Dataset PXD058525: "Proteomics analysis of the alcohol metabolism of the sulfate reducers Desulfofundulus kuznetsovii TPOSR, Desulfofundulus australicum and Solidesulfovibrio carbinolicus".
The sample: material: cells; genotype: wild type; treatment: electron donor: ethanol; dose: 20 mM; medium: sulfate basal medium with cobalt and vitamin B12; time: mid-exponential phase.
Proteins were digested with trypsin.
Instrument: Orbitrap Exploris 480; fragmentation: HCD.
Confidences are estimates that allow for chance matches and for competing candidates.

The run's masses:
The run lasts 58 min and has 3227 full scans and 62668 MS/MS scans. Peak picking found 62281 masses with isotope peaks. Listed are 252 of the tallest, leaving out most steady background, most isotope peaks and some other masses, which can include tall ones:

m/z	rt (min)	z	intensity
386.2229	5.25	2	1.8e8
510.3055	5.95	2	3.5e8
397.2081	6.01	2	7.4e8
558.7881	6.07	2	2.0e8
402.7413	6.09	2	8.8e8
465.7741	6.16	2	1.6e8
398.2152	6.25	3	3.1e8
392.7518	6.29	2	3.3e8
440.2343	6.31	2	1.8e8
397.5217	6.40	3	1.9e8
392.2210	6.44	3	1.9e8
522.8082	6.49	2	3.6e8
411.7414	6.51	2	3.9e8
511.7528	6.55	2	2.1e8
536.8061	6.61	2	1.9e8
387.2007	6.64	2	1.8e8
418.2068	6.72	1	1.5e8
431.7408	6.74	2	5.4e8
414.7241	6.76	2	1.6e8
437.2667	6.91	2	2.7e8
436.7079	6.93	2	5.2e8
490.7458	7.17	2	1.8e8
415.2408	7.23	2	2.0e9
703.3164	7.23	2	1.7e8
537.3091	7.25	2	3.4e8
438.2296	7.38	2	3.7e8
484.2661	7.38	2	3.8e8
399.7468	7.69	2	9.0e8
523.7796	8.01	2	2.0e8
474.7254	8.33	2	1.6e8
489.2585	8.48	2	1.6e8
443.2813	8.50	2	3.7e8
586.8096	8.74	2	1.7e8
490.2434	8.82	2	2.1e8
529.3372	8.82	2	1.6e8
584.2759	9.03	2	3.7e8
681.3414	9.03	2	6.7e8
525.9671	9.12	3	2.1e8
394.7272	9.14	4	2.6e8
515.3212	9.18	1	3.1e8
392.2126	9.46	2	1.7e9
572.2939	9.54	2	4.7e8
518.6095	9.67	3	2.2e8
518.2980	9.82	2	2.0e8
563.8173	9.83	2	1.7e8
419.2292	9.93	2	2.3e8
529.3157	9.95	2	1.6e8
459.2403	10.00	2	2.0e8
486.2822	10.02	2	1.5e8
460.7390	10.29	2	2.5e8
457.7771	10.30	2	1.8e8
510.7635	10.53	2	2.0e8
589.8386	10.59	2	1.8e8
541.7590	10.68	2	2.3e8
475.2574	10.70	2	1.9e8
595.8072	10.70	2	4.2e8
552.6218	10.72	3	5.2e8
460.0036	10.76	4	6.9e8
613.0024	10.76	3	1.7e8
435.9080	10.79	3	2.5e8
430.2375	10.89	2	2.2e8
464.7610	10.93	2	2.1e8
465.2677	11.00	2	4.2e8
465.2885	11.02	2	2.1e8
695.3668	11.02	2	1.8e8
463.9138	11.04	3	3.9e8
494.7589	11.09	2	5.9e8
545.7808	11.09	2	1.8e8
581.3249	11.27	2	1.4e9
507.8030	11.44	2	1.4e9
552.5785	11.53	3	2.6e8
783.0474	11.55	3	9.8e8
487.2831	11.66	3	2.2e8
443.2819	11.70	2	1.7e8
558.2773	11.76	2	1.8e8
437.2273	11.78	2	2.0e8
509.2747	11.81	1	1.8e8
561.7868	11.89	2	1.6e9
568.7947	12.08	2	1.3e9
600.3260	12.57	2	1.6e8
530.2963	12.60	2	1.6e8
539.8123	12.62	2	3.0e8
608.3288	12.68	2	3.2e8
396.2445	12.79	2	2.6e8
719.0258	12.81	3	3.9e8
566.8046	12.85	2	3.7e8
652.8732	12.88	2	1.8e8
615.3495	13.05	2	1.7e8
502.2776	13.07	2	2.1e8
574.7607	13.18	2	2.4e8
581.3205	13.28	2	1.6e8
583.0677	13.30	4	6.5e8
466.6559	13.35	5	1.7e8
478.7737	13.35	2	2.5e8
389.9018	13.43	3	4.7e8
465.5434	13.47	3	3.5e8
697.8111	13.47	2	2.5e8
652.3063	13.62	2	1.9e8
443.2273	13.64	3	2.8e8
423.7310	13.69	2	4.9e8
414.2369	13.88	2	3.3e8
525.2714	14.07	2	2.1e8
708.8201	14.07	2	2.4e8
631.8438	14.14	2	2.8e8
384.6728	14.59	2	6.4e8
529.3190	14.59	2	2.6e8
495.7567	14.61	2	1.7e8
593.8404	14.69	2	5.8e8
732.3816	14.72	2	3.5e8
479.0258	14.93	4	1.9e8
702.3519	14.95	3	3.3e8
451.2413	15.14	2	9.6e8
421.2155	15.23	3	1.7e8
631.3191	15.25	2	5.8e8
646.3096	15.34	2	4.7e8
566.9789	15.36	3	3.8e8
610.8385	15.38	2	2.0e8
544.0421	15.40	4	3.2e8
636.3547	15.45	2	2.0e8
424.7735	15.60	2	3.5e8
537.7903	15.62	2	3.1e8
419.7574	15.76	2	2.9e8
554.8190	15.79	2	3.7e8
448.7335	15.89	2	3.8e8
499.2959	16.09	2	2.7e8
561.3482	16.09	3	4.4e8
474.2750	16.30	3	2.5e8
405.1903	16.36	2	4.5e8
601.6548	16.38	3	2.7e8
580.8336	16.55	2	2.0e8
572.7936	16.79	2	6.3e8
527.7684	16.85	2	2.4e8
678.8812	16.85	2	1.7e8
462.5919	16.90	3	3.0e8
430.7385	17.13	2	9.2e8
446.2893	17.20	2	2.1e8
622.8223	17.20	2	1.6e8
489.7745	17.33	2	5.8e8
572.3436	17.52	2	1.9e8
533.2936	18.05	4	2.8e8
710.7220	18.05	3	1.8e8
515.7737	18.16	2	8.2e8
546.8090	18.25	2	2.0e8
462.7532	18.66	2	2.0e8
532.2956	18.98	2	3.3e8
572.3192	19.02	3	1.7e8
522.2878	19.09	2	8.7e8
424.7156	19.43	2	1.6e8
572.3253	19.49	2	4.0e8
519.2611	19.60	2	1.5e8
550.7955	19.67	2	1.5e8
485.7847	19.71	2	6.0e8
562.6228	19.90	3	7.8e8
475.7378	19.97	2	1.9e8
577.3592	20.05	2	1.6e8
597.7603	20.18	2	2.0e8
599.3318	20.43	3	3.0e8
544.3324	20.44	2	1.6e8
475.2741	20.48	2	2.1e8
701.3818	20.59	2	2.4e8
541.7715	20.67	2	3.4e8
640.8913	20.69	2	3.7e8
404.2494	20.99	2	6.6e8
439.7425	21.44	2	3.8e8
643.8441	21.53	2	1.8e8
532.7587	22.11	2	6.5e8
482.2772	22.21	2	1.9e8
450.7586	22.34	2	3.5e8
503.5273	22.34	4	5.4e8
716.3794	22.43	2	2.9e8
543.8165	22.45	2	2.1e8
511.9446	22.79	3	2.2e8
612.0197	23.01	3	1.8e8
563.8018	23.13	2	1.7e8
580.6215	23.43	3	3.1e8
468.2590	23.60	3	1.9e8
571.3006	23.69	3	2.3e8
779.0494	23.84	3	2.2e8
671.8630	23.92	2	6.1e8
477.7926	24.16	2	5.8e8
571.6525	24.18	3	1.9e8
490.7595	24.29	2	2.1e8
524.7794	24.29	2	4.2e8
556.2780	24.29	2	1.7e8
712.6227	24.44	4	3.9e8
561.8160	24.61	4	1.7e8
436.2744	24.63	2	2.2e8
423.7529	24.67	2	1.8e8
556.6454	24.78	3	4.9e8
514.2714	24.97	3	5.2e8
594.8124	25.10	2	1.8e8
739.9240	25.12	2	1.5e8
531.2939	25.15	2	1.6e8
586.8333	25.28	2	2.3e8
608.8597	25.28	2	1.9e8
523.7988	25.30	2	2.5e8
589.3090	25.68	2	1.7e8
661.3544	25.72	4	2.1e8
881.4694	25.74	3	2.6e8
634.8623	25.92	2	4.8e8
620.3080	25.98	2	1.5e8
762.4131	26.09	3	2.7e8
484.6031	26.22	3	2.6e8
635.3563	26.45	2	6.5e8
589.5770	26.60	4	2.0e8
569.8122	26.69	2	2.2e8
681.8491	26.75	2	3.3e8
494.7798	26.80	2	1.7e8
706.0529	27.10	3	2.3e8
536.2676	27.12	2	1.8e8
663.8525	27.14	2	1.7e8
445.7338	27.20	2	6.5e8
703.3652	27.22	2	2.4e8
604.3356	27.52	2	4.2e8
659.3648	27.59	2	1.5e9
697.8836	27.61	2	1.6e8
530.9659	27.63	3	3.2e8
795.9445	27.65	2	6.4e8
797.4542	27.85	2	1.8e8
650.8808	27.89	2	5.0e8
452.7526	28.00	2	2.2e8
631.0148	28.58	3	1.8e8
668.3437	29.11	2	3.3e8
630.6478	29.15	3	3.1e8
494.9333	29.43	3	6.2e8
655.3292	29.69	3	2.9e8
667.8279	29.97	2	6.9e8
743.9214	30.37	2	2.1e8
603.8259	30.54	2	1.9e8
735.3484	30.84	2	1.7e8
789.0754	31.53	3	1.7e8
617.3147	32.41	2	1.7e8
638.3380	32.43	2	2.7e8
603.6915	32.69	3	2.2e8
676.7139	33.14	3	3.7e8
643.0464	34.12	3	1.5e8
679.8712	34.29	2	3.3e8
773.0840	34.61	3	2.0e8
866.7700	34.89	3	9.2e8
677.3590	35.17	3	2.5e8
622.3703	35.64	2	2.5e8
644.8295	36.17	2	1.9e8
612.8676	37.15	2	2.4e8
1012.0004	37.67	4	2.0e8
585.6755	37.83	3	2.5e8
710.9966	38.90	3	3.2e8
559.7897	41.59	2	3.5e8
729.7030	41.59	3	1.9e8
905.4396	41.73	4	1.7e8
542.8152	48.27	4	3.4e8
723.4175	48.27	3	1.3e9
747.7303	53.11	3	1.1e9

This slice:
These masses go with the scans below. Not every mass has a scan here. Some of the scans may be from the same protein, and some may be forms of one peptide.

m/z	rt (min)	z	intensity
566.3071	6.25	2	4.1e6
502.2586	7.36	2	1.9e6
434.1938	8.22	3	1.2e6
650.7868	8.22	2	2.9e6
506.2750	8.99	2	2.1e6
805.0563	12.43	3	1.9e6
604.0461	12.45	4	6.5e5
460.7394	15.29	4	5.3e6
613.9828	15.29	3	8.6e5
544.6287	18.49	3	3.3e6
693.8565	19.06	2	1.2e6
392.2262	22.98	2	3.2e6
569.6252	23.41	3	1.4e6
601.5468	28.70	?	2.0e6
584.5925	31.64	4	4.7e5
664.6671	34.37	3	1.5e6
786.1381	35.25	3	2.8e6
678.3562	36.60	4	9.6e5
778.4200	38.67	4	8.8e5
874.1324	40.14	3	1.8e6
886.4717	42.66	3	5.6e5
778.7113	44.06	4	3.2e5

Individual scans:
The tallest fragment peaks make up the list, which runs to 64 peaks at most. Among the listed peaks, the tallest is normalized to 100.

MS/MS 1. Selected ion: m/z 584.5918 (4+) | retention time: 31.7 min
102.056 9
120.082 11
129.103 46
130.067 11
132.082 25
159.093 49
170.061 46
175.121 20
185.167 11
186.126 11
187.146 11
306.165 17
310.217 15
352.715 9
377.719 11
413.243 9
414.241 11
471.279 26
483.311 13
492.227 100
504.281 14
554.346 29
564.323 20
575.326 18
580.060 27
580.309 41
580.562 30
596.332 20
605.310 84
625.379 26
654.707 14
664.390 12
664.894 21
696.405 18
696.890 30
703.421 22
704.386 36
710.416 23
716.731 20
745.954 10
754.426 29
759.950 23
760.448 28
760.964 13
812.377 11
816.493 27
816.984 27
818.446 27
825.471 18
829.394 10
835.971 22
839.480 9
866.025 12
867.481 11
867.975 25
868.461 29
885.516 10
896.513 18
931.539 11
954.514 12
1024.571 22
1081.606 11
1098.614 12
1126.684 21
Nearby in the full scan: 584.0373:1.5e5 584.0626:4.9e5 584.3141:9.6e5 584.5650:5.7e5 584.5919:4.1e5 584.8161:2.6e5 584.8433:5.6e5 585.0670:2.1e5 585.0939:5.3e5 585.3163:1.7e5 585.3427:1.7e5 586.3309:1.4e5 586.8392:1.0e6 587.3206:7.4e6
Explained peaks: immonium E 102.056, y1 175.121, y2 306.165, int PLV 310.217, b8^2 377.719, b9^2 413.243, b5 483.311, y4 492.227, b11-NH3^2 504.281, b6 554.346, b13-H2O^2 596.332, y5 605.310, b7 625.379, y21^3 703.421, y6 704.386, b15^2 710.416, b8 754.426, b16^2 759.950, b16^2 M+1 760.448, b17^2 816.493, b9 825.471, b18^2 866.025, b10 896.513, b11 1024.571, y22-NH3^2 1081.606, y10 1126.684
Peptide call: RAIAAAAEAAQGKPLVLVLGEMR [firm, 99%]
From: UDP-N-acetylmuramoyl-tripeptide--D-alanyl-D-alanine ligase (murF, A0A4V0YQL1, Solidesulfovibrio carbinolicus)

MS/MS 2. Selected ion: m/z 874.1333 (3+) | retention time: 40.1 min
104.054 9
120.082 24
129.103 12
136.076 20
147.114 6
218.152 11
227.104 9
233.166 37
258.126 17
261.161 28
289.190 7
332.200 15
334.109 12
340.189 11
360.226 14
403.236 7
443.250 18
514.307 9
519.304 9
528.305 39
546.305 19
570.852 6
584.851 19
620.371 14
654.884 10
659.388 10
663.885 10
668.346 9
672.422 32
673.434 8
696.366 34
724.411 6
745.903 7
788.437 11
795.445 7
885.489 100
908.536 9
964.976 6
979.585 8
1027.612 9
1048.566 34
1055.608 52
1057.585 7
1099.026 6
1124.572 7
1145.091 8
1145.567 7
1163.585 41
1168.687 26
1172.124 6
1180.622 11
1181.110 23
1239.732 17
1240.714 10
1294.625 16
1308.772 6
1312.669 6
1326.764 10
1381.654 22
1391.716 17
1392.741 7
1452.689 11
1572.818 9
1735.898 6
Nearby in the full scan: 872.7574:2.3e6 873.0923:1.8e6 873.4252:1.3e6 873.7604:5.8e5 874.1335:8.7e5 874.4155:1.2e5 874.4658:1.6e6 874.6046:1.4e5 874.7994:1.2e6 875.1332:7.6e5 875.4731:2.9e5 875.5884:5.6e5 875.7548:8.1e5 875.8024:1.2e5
Explained peaks: immonium M 104.054, immonium F 120.082, y1-H2O 129.103, immonium Y 136.076, y1 147.114, y2 218.152, int PE 227.104, a2 233.166, int WA 258.126, b2 261.161, y3 289.190, b3 332.200, int SMD 334.109, int PEL 340.189, y4 360.226, b4 403.236, y8^2 443.250, b11-H2O^2 519.304, b11^2 528.305, y5 546.305, b12^2 584.851, b13^2 620.371, b14-H2O^2 654.884, y6 659.388, b14^2 663.885, int PELWAA 668.346, b6 672.422, y7 788.437, y8 885.489, a11 1027.612, y9 1048.566, b11 1055.608, y22^2 1145.091, y10-H2O 1145.567, y10 1163.585, b12 1168.687, y23^2 1180.622, b13 1239.732, y11 1294.625, b14 1326.764, y12 1381.654, y13 1452.689, b16 1572.818, b17 1735.898
Peptide call: LFAALRPGGTALASMDYPELWAAAK [firm, 99%]
From: UDP-N-acetylmuramoyl-tripeptide--D-alanyl-D-alanine ligase (murF, A0A4V0YQL1, Solidesulfovibrio carbinolicus)

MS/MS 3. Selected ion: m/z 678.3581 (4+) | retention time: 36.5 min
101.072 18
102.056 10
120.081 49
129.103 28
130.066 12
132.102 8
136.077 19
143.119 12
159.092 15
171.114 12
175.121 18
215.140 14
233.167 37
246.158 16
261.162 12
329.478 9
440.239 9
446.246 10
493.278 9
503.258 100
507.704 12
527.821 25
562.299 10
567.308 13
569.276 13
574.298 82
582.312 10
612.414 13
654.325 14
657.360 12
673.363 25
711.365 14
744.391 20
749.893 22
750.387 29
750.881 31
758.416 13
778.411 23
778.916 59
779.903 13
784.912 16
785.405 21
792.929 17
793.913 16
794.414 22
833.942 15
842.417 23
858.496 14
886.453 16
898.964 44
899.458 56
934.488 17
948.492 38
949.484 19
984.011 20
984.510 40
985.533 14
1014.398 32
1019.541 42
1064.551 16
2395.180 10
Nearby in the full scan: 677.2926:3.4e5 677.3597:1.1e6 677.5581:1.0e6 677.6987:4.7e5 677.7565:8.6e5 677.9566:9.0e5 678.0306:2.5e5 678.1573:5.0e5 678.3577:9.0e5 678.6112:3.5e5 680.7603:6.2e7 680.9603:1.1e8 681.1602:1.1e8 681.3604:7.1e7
Explained peaks: immonium E 102.056, immonium F 120.081, immonium Y 136.077, y1 175.121, y2 246.158, y4 446.246, y5 503.258, int PADRE 569.276, y6 574.298, y7 673.363, y8 744.391, y15^2 749.893, y17^2 833.942, b15^2 842.417, b16^2 898.964, b16^2 M+1 899.458, b17^2 948.492, b18^2 984.011, b18^2 M+1 984.510, b19^2 1019.541
Peptide call: SKYVNAFFSPADREAIVAAVAGAEAR [good, 90%]
From: TPM domain-containing protein (C3Y92_07780, A0A4P6HIY2, Solidesulfovibrio carbinolicus)

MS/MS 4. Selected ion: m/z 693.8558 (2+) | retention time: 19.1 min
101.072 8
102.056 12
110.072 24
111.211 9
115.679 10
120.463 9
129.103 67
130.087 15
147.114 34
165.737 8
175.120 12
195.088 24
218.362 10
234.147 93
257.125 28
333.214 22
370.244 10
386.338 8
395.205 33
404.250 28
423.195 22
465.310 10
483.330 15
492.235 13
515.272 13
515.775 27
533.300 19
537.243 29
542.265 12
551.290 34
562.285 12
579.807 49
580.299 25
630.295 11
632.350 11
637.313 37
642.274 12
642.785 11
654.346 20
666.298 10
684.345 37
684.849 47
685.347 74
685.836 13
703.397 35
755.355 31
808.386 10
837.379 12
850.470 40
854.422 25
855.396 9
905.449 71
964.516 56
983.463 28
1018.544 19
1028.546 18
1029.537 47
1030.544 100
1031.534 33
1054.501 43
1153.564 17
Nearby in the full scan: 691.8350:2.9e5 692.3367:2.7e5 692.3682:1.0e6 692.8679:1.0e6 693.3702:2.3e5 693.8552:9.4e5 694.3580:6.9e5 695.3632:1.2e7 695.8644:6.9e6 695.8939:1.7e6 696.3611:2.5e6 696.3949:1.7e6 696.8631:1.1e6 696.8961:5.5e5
Explained peaks: immonium E 102.056, immonium H 110.072, y1-H2O 129.103, y1-NH3 130.087, y1 147.114, int GH 195.088, y2 234.147, y3 333.214, a4 395.205, y4 404.250, b4 423.195, b9^2 492.235, y5 533.300, b5 537.243, y10^2 551.290, y11^2 579.807, y12^2 637.313, b6-H2O 666.298, prec-H2O^2 684.849, prec-NH3^2 685.347, y7 703.397, b7 755.355, b8-NH3 837.379, y8 850.470, b8 854.422, y9 964.516, b9 983.463, b10 1054.501, b11 1153.564
Peptide call: LDGHNFAVEAVSK [firm, 99%]
From: UDP-N-acetylmuramoyl-tripeptide--D-alanyl-D-alanine ligase (murF, A0A4V0YQL1, Solidesulfovibrio carbinolicus)

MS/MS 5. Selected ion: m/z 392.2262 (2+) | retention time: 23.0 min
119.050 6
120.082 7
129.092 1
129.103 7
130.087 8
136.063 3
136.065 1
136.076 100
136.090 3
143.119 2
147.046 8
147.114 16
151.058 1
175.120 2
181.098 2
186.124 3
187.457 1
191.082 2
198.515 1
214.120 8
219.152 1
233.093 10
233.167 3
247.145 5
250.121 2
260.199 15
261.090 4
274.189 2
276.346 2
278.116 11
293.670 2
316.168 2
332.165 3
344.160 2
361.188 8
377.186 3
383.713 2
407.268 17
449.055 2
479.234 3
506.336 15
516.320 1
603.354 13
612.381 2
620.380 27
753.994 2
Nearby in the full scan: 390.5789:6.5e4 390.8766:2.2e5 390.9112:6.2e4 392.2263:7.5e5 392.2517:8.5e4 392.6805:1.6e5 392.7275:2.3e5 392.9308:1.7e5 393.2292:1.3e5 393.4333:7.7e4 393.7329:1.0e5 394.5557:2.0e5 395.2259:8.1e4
Explained peaks: immonium F 120.082, y1-H2O 129.103, y1-NH3 130.087, immonium Y 136.076, y1 147.114, a3 186.124, b3 214.120, b4 377.186, prec-NH3^2 383.713, y3 407.268
Peptide call: GGVYLFK [speculative, 30%]
From: UDP-N-acetylmuramoyl-tripeptide--D-alanyl-D-alanine ligase (murF, A0A4V0YQL1, Solidesulfovibrio carbinolicus), if the peptide is right

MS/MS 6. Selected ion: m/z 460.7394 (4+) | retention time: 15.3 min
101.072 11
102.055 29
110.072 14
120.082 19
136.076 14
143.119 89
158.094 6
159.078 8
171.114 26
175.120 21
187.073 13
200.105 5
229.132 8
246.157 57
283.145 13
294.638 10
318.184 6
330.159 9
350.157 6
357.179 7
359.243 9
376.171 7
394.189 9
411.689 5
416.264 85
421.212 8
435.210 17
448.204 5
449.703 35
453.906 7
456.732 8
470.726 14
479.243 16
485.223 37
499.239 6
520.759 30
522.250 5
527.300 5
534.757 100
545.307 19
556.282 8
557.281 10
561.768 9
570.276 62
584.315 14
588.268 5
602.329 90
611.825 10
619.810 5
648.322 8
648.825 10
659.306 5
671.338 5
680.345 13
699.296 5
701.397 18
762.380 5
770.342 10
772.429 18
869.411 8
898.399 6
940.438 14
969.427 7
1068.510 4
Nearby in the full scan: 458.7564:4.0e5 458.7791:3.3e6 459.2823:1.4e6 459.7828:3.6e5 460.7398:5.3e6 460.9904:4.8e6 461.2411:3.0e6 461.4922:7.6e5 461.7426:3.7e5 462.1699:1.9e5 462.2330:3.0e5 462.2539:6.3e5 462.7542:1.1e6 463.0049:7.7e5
Explained peaks: immonium Q 101.072, immonium E 102.055, immonium H 110.072, immonium F 120.082, immonium Y 136.076, a2 143.119, y1-NH3 158.094, int GE-CO 159.078, b2 171.114, y1 175.120, int GE 187.073, int AQ 200.105, y2-NH3 229.132, y2 246.157, b3 318.184, int AVGE 357.179, y3 359.243, int GHAQ 394.189, y4 416.264, b8^2 435.210, y14^3 453.906, b9^2 470.726, y5-H2O 527.300, b10^2 534.757, y5 545.307, y16^3 557.281, b11-NH3^2 561.768, b11^2 570.276, y6-H2O 584.315, y6 602.329, y13^2 611.825, b12^2 619.810, b13^2 648.322, b13^2 M+1 648.825, y14^2 680.345, y7 701.397, y8 772.429, b8 869.411, b10 1068.510
Peptide call: AVFYHGGHAQAVGEGLAR [firm, 99%]
From: UDP-N-acetylmuramoyl-tripeptide--D-alanyl-D-alanine ligase (murF, A0A4V0YQL1, Solidesulfovibrio carbinolicus)

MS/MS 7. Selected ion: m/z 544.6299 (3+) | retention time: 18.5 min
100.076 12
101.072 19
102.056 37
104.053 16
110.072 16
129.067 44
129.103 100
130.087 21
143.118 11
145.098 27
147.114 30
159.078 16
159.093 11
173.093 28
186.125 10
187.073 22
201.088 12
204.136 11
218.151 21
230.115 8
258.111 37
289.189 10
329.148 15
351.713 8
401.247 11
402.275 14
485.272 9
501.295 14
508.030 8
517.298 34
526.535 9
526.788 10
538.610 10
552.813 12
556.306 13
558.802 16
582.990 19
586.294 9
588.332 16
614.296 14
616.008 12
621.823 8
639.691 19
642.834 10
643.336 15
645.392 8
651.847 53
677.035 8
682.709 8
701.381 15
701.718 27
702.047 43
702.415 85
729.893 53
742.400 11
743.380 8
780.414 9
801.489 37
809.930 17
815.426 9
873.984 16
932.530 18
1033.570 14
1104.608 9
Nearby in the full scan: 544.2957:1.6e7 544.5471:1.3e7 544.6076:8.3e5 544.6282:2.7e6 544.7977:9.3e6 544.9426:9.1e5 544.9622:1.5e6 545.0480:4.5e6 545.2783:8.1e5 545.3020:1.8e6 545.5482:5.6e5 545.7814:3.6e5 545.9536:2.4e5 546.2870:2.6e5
Explained peaks: y1-H2O 129.103, y1-NH3 130.087, a2 145.098, y1 147.114, immonium W 159.093, b2 173.093, y2 218.151, b3 230.115, y9^2 501.295, y10^2 558.802, y11-NH3^2 643.336, y11^2 651.847, y12^2 701.381, y13^2 729.893, y14^2 780.414
Peptide call: ATGVWDGLDKDRVAK selected as M+1 [firm, 99%]
From: Uncharacterized protein (C3Y92_01025, A0A4P6HHR9, Solidesulfovibrio carbinolicus)

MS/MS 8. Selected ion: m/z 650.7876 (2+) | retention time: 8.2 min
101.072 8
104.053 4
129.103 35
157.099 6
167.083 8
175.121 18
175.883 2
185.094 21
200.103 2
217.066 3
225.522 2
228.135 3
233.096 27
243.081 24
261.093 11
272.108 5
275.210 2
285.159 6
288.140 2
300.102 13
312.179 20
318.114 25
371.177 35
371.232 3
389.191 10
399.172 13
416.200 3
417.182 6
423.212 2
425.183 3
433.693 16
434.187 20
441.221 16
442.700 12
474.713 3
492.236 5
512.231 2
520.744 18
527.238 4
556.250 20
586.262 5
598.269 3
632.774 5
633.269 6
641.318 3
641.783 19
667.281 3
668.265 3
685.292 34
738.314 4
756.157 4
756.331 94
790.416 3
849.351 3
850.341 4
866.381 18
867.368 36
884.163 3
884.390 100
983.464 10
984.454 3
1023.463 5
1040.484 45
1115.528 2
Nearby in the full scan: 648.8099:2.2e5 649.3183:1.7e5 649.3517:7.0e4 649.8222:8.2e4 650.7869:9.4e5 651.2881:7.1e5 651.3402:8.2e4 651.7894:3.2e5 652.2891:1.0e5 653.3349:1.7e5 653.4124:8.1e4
Explained peaks: immonium Q 101.072, immonium M 104.053, int GV-CO 129.103, int GV 157.099, y1 175.121, int QA 200.103, int VQ 228.135, a2 233.096, b2-H2O 243.081, b2 261.093, int GVQ 285.159, int MGV 288.140, b3-H2O 300.102, y2 312.179, b3 318.114, b4-H2O 399.172, int MGVQ 416.200, b4 417.182, y3-H2O 423.212, y7-H2O^2 433.693, y7-NH3^2 434.187, y3 441.221, y7^2 442.700, y8^2 492.236, y9-NH3^2 512.231, y9^2 520.744, b5-H2O 527.238, y4 556.250, y10^2 586.262, b6-H2O 598.269, prec-H2O^2 641.783, y5-H2O 667.281, y5-NH3 668.265, y5 685.292, y6-H2O 738.314, y6 756.331, y7-H2O 866.381, y7-NH3 867.368, y7 884.390, y8 983.464, y9-NH3 1023.463, y9 1040.484
Peptide call: EMGVQAEDEHR [firm, 99%]
From: UDP-N-acetylmuramoyl-tripeptide--D-alanyl-D-alanine ligase (murF, A0A4V0YQL1, Solidesulfovibrio carbinolicus)

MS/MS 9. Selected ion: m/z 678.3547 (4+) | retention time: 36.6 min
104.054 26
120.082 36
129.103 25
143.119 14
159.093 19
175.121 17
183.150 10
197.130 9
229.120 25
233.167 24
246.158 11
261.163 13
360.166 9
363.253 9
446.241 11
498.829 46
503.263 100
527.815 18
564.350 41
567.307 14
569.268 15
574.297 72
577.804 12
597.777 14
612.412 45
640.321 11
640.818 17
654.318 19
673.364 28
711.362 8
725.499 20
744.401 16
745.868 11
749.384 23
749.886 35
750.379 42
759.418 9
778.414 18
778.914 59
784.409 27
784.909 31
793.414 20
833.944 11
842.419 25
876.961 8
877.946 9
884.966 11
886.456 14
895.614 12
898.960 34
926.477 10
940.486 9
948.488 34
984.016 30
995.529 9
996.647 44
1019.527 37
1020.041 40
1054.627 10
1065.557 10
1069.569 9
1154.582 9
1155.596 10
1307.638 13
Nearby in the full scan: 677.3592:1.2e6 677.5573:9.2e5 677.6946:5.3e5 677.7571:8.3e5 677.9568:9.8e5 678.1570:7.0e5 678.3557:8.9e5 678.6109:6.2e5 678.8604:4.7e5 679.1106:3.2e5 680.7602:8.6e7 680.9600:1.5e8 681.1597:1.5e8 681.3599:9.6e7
Same precursor as scan 3 and at about the same time. The peaks in common include that scan's y1, y2, y4, y5, y6, y7, y8 and y17^2.
Explained peaks: immonium F 120.082, y1 175.121, y2 246.158, y4 446.241, y5 503.263, int PADRE 569.268, y6 574.297, y7 673.364, y8 744.401, y17^2 833.944, b15^2 842.419, b16^2 898.960, b17^2 948.488, b18^2 984.016, b19^2 1019.527
Peptide call: SKYVNAFFSPADREAIVAAVAGAEAR [good, 90%]
From: TPM domain-containing protein (C3Y92_07780, A0A4P6HIY2, Solidesulfovibrio carbinolicus)

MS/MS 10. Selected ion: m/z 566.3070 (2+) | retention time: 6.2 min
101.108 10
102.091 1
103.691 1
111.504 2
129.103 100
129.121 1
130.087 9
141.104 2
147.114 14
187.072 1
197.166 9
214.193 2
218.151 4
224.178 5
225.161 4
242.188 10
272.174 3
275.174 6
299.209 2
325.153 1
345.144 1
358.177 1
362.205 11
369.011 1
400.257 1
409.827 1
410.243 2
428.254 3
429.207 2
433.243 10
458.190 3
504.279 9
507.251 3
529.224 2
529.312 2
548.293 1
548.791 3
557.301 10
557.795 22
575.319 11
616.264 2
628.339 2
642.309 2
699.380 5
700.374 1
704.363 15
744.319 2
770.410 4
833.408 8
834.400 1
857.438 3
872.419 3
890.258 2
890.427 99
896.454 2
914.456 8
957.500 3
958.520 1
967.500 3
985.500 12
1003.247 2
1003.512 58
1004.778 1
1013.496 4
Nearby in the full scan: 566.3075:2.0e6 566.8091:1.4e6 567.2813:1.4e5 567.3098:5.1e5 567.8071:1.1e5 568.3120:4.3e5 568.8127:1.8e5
Explained peaks: a1 101.108, y1-H2O 129.103, y1-NH3 130.087, y1 147.114, int GE 187.072, a2 214.193, y2 218.151, b2-H2O 224.178, b2-NH3 225.161, b2 242.188, y3 275.174, b3 299.209, y4 362.205, a4 400.257, b4-H2O 410.243, b4 428.254, y5 433.243, y6 504.279, b5 557.301, prec-NH3^2 557.795, y7 575.319, b6 628.339, y8 704.363, b8 770.410, y9 833.408, b9 857.438, y10-H2O 872.419, y10 890.427, b10-H2O 896.454, b10 914.456, a11 957.500, b11-H2O 967.500, b11 985.500, y11 1003.512
Peptide call: KLGEEAAASGAK [firm, 99%]
From: UDP-N-acetylmuramoyl-tripeptide--D-alanyl-D-alanine ligase (murF, A0A4V0YQL1, Solidesulfovibrio carbinolicus)

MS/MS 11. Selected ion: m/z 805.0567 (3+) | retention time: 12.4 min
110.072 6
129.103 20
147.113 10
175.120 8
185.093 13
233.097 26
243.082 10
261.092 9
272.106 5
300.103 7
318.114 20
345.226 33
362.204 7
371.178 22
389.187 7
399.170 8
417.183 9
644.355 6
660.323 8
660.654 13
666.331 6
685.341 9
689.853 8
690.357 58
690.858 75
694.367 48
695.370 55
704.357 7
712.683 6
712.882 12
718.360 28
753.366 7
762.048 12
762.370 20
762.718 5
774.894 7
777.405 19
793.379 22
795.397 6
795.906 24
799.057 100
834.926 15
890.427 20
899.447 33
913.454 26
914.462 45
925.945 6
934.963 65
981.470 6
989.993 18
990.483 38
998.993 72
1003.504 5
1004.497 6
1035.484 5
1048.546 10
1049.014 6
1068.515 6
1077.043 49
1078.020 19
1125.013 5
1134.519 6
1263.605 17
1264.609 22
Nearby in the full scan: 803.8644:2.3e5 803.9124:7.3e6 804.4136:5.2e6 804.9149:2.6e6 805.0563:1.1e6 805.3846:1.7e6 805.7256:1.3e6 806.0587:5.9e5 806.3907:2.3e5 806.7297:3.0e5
Compared with scan 8, this peptide measures about 1112.59 Da heavier. Recurring here: that scan's b2, b3 and b4. Shifted by that mass, divided by the ion's charge: scan 8's y7^2 to 998.993 (y19^2 here), y8^2 to 1048.546 (y20^2 here), y9^2 to 1077.043 (y21^2 here).
Explained peaks: immonium H 110.072, y1-H2O 129.103, y1 147.113, a2 233.097, b2-H2O 243.082, b2 261.092, b3-H2O 300.103, b3 318.114, y4 362.204, a4 389.187, b4-H2O 399.170, b4 417.183, y13^2 644.355, y8 704.357, y14^2 712.882, y21^3 718.360, b13-H2O^2 753.366, b13^2 762.370, y15^2 777.405, prec-H2O^3 799.057, y16^2 834.926, y10 890.427, y17^2 899.447, y18-H2O^2 925.945, y18^2 934.963, y19-H2O^2 989.993, y19-NH3^2 990.483, y19^2 998.993, y11 1003.504, y20^2 1048.546, y21-NH3^2 1068.515, y21^2 1077.043, b22-H2O^2 1125.013
Peptide call: EMGVQAEDEHRKLGEEAAASGAK [firm, 99%]
From: UDP-N-acetylmuramoyl-tripeptide--D-alanyl-D-alanine ligase (murF, A0A4V0YQL1, Solidesulfovibrio carbinolicus)

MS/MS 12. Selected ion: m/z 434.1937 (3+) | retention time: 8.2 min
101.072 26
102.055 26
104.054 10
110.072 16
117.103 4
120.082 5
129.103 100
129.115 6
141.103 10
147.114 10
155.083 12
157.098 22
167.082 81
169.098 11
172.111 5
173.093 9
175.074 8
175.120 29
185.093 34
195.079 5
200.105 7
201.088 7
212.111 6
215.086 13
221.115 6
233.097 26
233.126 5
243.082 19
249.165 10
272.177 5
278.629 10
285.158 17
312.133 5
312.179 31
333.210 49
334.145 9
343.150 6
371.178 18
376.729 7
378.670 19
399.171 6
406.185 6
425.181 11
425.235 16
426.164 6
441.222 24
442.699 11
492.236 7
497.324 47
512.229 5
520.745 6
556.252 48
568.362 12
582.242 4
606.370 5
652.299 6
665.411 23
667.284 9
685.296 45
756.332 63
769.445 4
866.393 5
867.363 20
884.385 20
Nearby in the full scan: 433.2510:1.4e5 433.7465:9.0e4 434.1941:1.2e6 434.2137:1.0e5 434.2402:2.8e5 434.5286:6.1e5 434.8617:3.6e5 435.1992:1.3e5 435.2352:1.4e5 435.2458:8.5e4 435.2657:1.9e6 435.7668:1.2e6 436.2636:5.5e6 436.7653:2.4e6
The same neutral mass as scan 8, at another charge and at about the same time. Recurring here: scan 8's y3, y4, y5, y6, y7, y7^2, y8^2 and y9^2.
Explained peaks: immonium Q 101.072, a1 102.055, immonium M 104.054, immonium H 110.072, int GV-CO 129.103, immonium R 129.115, int GV 157.098, int QA-CO 172.111, int AE-CO 173.093, y1 175.120, int QA 200.105, int AE 201.088, y3-H2O^2 212.111, y3^2 221.115, a2 233.097, b2-H2O 243.082, y4^2 278.629, int GVQ 285.158, y2 312.179, y5-H2O^2 334.145, y5^2 343.150, y6^2 378.670, b4-H2O 399.171, y3 441.222, y7^2 442.699, y8^2 492.236, y9-NH3^2 512.229, y9^2 520.745, y4 556.252, y5-H2O 667.284, y5 685.296, y6 756.332, y7-H2O 866.393, y7-NH3 867.363, y7 884.385
Peptide call: EMGVQAEDEHR [firm, 99%]
From: UDP-N-acetylmuramoyl-tripeptide--D-alanyl-D-alanine ligase (murF, A0A4V0YQL1, Solidesulfovibrio carbinolicus)

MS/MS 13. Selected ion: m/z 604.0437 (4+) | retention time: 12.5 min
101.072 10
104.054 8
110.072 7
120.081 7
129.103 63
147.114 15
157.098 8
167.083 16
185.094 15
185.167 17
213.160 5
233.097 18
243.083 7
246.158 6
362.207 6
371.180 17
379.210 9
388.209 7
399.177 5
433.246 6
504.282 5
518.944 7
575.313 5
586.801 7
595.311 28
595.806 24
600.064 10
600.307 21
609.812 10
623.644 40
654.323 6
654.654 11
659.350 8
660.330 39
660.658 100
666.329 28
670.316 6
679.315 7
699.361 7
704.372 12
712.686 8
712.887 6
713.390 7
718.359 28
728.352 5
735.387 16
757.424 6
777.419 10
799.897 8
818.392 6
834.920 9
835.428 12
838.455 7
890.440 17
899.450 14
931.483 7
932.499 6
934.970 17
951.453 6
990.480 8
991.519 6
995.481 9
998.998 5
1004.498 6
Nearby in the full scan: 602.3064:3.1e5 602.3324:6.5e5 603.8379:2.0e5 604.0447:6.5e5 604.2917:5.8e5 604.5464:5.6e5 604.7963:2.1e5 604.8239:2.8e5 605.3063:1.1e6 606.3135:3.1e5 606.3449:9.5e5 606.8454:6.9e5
The same neutral mass as scan 11, in a different charge state and at about the same time. The peaks in common include scan 11's y4, y14^2, y15^2, y16^2, y17^2, y18^2, y19^2 and y21^3.
Explained peaks: immonium Q 101.072, immonium M 104.054, immonium H 110.072, y1-H2O 129.103, y1 147.114, a2 233.097, b2-H2O 243.083, y4 362.207, b4-H2O 399.177, y5 433.246, y6 504.282, y7 575.313, y18^3 623.644, y19^3 666.329, y20^3 699.361, y14-NH3^2 704.372, y14^2 712.887, y14^2 M+1 713.390, y21^3 718.359, y15^2 777.419, y16^2 834.920, y16^2 M+1 835.428, y17-H2O^2 890.440, y17^2 899.450, y18^2 934.970, y19-NH3^2 990.480, y19^2 998.998
Peptide call: EMGVQAEDEHRKLGEEAAASGAK [firm, 99%]
From: UDP-N-acetylmuramoyl-tripeptide--D-alanyl-D-alanine ligase (murF, A0A4V0YQL1, Solidesulfovibrio carbinolicus)

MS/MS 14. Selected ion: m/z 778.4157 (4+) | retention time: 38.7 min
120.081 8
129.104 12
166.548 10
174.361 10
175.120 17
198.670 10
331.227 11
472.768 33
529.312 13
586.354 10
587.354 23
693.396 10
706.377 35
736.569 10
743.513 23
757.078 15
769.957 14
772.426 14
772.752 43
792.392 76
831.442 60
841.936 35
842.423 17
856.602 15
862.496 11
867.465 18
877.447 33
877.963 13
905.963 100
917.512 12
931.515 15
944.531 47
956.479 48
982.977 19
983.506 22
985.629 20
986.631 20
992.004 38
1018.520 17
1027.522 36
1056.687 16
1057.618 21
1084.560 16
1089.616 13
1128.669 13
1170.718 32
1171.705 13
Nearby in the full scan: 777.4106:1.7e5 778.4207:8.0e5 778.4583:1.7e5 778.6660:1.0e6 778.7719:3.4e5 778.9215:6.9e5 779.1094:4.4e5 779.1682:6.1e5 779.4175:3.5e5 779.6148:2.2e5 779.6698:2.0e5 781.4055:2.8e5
Explained peaks: y1 175.120, b8^2 472.768, b9^2 529.312, y5 587.354, y13^2 706.377, y15^2 792.392, b7 831.442, y16^2 841.936, y17^2 877.447, y18^2 905.963, b8 944.531, y19^2 956.479, y20-NH3^2 983.506, y20^2 992.004, y21-H2O^2 1018.520, y21^2 1027.522, b9 1057.618, b10 1128.669
Peptide call: MRLTLSEILAATGAVGDVGERGNPDIEAVR [good, 90%]
From: UDP-N-acetylmuramoyl-tripeptide--D-alanyl-D-alanine ligase (murF, A0A4V0YQL1, Solidesulfovibrio carbinolicus)

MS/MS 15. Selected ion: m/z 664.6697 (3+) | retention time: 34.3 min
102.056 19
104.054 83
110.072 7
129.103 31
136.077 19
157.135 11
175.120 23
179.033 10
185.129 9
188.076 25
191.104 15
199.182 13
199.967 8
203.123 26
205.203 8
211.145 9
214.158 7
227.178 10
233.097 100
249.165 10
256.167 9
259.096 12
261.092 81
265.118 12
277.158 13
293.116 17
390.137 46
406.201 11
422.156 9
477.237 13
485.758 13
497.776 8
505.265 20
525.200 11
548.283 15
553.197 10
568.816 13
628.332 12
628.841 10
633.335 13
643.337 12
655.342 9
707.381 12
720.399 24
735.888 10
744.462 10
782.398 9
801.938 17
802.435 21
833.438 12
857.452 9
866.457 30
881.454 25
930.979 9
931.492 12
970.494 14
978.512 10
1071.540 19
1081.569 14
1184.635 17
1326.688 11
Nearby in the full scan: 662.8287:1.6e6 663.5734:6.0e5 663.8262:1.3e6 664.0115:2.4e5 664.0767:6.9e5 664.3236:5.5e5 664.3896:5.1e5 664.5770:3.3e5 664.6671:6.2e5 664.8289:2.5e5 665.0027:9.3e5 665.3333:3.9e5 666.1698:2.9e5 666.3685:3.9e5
Explained peaks: immonium E 102.056, immonium M 104.054, immonium H 110.072, immonium Y 136.077, int LA-CO 157.135, int LA 185.129, y2 191.104, a2 233.097, int LAA 256.167, int EE 259.096, b2 261.092, int EY-CO 265.118, int YL 277.158, int EY 293.116, b3 390.137, int EYL 406.201, int EEY 422.156, y9-NH3^2 477.237, y9^2 485.758, y5 505.265, b4 553.197, y12^2 628.332, y6 633.335, y13-NH3^2 655.342, y14^2 720.399, y15^2 801.938, y15^2 M+1 802.435, y8 833.438, y16-H2O^2 857.452, y16^2 866.457, y17^2 930.979, y9 970.494, y10 1071.540, y11 1184.635, y13 1326.688
Peptide call: MEEYLAALTHSIQKDATA [firm, 99%]
From: UDP-N-acetylmuramoyl-tripeptide--D-alanyl-D-alanine ligase (murF, A0A4V0YQL1, Solidesulfovibrio carbinolicus)

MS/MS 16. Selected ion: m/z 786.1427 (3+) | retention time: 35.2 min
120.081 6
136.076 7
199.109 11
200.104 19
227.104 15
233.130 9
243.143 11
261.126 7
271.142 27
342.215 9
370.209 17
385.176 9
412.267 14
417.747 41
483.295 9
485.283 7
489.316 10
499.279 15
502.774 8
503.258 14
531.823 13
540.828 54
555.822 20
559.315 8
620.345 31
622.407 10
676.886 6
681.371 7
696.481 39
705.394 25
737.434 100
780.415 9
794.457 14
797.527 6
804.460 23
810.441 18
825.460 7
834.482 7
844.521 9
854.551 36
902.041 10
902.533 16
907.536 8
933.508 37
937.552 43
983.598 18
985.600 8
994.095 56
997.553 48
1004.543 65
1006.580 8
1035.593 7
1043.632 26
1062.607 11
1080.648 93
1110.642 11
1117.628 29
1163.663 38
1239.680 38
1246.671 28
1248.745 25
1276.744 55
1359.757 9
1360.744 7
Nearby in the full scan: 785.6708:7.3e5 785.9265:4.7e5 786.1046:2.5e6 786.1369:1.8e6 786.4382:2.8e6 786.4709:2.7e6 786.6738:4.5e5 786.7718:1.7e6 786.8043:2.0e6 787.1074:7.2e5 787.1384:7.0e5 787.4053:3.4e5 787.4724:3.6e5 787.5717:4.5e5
Explained peaks: int TP 199.109, b3 200.104, int PE 227.104, b4 271.142, a5 342.215, b5 370.209, int PEGT 385.176, b6 483.295, y10-H2O^2 531.823, y10^2 540.828, y6 696.481, y7 797.527, b9 825.460, y16^2 844.521, y8 854.551, y17^2 902.041, y18^2 937.552, y9 983.598, y19^2 994.095, b11 1035.593, y20^2 1043.632, y10 1080.648, b13 1163.663, a14 1248.745, b14 1276.744
Peptide call: GAAAVLADRPLAGLPEGTPVLLVR [good, 90%]
From: UDP-N-acetylmuramoyl-tripeptide--D-alanyl-D-alanine ligase (murF, A0A4V0YQL1, Solidesulfovibrio carbinolicus)

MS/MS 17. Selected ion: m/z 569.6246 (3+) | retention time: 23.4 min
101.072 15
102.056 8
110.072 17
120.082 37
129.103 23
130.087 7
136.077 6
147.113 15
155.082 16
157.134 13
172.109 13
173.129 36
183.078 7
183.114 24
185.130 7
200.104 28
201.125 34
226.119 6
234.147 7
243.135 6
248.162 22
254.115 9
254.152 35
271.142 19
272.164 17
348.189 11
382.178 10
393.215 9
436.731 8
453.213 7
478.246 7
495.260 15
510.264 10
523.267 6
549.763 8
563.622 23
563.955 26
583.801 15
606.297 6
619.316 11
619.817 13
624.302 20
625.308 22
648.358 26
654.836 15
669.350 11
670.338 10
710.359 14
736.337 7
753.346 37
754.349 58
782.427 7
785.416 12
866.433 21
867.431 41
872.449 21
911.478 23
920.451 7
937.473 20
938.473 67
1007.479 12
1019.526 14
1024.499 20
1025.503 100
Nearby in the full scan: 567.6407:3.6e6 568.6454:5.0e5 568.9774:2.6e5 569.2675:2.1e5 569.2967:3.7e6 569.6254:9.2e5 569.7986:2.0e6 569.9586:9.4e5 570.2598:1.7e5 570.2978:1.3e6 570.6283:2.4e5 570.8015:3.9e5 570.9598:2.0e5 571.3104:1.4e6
Explained peaks: a1 101.072, immonium E 102.056, immonium H 110.072, immonium F 120.082, y1-H2O 129.103, y1-NH3 130.087, y1 147.113, a2 172.109, b2-NH3 183.078, b2 200.104, y2 248.162, b3-NH3 254.115, b3 271.142, b4-NH3 382.178, y7^2 393.215, y8^2 436.731, b5-NH3 453.213, y4 478.246, y9^2 510.264, b6-H2O 523.267, b11-H2O^2 549.763, prec-H2O^3 563.622, prec-NH3^3 563.955, y10^2 583.801, b12-H2O^2 606.297, y11^2 619.316, y11^2 M+1 619.817, y6 648.358, y12^2 654.836, b7-H2O 670.338, y13-NH3^2 710.359, y7 785.416, y8 872.449, y9 1019.526
Peptide call: QAAQAAFFSHGLTETK [firm, 99%]
From: TPM domain-containing protein (C3Y92_07780, A0A4P6HIY2, Solidesulfovibrio carbinolicus)
Probable second peptide in the scan: ISALEEFNSK, charge 2, m/z 569.30; its peaks: b2 201.125, y2 234.147, b3 272.164, y3 348.189, y4 495.260, y5 624.302, y6 753.346, y7 866.433, y8 937.473, y9 1024.499

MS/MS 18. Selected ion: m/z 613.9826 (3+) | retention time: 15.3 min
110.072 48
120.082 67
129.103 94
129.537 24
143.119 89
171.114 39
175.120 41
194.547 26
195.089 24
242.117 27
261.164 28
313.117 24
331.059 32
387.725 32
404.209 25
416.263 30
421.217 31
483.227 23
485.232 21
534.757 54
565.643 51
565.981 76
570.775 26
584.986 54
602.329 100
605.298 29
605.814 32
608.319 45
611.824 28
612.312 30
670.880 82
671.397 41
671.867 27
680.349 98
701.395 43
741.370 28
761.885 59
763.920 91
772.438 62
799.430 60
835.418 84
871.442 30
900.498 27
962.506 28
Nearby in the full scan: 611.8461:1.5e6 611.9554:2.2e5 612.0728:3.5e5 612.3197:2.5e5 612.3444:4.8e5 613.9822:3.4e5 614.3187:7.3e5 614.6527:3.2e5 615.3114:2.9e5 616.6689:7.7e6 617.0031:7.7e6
Same neutral mass as scan 6, in a different charge state and at about the same time. Recurring here: scan 6's b10^2, y1, y4, y6, y7, y8, y13^2 and y14^2.
Explained peaks: immonium H 110.072, immonium F 120.082, a2 143.119, b2 171.114, y1 175.120, int HG 195.089, y4 416.263, b10^2 534.757, y6 602.329, y13^2 611.824, y14^2 680.349, y7 701.395, y15^2 761.885, y8 772.438, y16^2 835.418, y9 900.498
Peptide call: AVFYHGGHAQAVGEGLAR [firm, 99%]
From: UDP-N-acetylmuramoyl-tripeptide--D-alanyl-D-alanine ligase (murF, A0A4V0YQL1, Solidesulfovibrio carbinolicus)

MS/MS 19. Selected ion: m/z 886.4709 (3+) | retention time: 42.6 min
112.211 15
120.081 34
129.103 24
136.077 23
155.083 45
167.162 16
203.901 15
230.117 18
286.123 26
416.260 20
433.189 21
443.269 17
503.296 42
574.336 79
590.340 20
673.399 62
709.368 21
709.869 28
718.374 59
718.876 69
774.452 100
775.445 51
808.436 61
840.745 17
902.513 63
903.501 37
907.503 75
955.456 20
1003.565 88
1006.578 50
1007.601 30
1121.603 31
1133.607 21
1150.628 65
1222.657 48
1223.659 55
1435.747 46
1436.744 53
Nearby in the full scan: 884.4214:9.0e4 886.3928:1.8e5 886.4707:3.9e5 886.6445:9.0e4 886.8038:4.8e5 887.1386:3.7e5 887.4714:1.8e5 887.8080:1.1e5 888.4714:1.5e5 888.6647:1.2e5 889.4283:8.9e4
Explained peaks: immonium F 120.081, immonium Y 136.077, int PG 155.083, int TQ 230.117, int PGM 286.123, y4 416.260, y5 503.296, y6 574.336, b6 590.340, y7 673.399, y14-H2O^2 709.368, y14-NH3^2 709.869, y14^2 718.374, y14^2 M+1 718.876, y8 774.452, b8 808.436, y9 902.513, b9 907.503, y10 1003.565, b10 1006.578, b11 1121.603, y11-NH3 1133.607, y11 1150.628, b12 1222.657, b12 M+1 1223.659, y14 1435.747, y14 M+1 1436.744
Peptide call: KGYAGLFAVVDTPGMFTQTVASAGLR [firm, 99%]
From: UDP-N-acetylmuramoyl-tripeptide--D-alanyl-D-alanine ligase (murF, A0A4V0YQL1, Solidesulfovibrio carbinolicus)

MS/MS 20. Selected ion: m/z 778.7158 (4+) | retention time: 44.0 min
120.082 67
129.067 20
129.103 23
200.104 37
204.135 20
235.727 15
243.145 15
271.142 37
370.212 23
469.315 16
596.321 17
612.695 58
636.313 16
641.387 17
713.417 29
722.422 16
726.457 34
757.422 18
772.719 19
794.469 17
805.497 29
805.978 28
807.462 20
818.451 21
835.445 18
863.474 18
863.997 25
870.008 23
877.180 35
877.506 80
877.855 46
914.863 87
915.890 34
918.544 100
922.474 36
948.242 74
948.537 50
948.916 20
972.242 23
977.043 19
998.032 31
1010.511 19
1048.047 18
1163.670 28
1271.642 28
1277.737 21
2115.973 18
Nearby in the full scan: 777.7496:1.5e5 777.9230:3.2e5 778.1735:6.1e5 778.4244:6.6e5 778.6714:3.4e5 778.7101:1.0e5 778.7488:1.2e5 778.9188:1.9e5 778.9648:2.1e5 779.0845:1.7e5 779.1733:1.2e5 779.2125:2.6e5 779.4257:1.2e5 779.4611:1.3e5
Against scan 16, the neutral mass is about 755.43 Da heavier. Recurring here: scan 16's b3, b4, b5 and b13. Moved by the same mass, divided by the ion's charge: scan 16's y10^2 to 918.544 (y18^2 here).
Explained peaks: b2 129.067, y1-H2O 129.103, b3 200.104, y2 204.135, a4 243.145, b4 271.142, b5 370.212, y18^3 612.695, y14^2 726.457, y8-NH3 757.422, y16^2 805.497, b9-H2O 807.462, y17^2 870.008, y26^3 877.180, y26^3 M+1 877.506, y27^3 914.863, y18^2 918.544, b21-NH3^2 977.043, b13 1163.670, b26^2 1277.737
Peptide call: GAAAVLADRPLAGLPEGTPVLLVRDTVAALGK [good, 90%]
From: UDP-N-acetylmuramoyl-tripeptide--D-alanyl-D-alanine ligase (murF, A0A4V0YQL1, Solidesulfovibrio carbinolicus)

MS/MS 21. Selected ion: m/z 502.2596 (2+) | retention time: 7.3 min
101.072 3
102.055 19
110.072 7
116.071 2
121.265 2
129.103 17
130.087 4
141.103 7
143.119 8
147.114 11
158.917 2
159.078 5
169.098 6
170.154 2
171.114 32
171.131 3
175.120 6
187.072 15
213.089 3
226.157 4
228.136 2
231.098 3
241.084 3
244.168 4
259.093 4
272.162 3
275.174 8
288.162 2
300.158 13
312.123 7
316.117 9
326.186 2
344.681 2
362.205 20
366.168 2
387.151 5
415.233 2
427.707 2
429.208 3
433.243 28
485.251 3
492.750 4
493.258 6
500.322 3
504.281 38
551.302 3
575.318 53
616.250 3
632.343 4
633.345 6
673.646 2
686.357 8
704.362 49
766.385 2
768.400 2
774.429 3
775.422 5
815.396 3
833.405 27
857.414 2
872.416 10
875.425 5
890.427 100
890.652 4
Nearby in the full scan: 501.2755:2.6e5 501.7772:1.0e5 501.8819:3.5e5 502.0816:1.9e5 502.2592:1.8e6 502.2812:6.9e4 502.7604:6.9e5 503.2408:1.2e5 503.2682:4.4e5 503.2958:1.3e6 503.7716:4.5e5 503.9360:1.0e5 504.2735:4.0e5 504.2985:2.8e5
Relative to scan 10, this peptide measures about 128.09 Da lighter. Shared peaks include that scan's y3, y4, y5, y6, y7, y8, y9 and y10. Moved by the same mass: that scan's b3 to 171.114 (b2 here), b4 to 300.158 (b3 here).
Explained peaks: immonium E 102.055, y1-H2O 129.103, y1-NH3 130.087, a2 143.119, y1 147.114, int AS 159.078, b2 171.114, int GE 187.072, int EE-CO 231.098, int EE-H2O 241.084, int EE 259.093, a3 272.162, y3 275.174, y7^2 288.162, b3 300.158, int GEE 316.117, y4 362.205, int GEEA 387.151, y5-H2O 415.233, y5 433.243, prec-H2O^2 493.258, y6 504.281, y7 575.318, y8-H2O 686.357, y8 704.362, y9-H2O 815.396, y9 833.405, y10-H2O 872.416, y10 890.427
Peptide call: LGEEAAASGAK [firm, 99%]
From: UDP-N-acetylmuramoyl-tripeptide--D-alanyl-D-alanine ligase (murF, A0A4V0YQL1, Solidesulfovibrio carbinolicus)

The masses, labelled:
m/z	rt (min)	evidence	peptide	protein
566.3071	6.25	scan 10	KLGEEAAASGAK	murF
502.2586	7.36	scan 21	LGEEAAASGAK	murF
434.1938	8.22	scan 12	EMGVQAEDEHR	murF
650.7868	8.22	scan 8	EMGVQAEDEHR	murF
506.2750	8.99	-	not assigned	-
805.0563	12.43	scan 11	EMGVQAEDEHRKLGEEAAASGAK	murF
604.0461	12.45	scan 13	EMGVQAEDEHRKLGEEAAASGAK	murF
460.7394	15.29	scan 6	AVFYHGGHAQAVGEGLAR	murF
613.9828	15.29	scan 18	AVFYHGGHAQAVGEGLAR	murF
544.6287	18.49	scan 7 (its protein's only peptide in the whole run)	ATGVWDGLDKDRVAK selected as M+1	Uncharacterized protein (A0A4P6HHR9) (rests on one peptide)
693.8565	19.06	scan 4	LDGHNFAVEAVSK	murF
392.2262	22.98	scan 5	GGVYLFK (only a guess)	murF, if the peptide is right
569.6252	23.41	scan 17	QAAQAAFFSHGLTETK	TPM domain-containing protein (A0A4P6HIY2)
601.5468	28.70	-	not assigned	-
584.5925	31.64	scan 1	RAIAAAAEAAQGKPLVLVLGEMR	murF
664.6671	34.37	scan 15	MEEYLAALTHSIQKDATA	murF
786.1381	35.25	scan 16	GAAAVLADRPLAGLPEGTPVLLVR	murF
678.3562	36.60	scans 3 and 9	SKYVNAFFSPADREAIVAAVAGAEAR	TPM domain-containing protein (A0A4P6HIY2)
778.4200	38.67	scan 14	MRLTLSEILAATGAVGDVGERGNPDIEAVR	murF
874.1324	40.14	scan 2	LFAALRPGGTALASMDYPELWAAAK	murF
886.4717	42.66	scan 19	KGYAGLFAVVDTPGMFTQTVASAGLR	murF
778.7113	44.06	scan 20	GAAAVLADRPLAGLPEGTPVLLVRDTVAALGK	murF

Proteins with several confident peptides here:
- Scans 1, 2, 4, 6, 8, 10, 11, 12, 13, 14, 15, 16, 18, 19, 20 and 21: 13 peptides of UDP-N-acetylmuramoyl-tripeptide--D-alanyl-D-alanine ligase (murF, A0A4V0YQL1, Solidesulfovibrio carbinolicus). These scans cover residues 1-30, 50-94, 210-234, 346-435 and 449-466 of its 466 residues. Scan 5 may belong here too.
- Scans 3, 9 and 17: 2 peptides of TPM domain-containing protein (C3Y92_07780, A0A4P6HIY2, Solidesulfovibrio carbinolicus). These scans cover residues 2-27 and 111-126 of its 210 residues.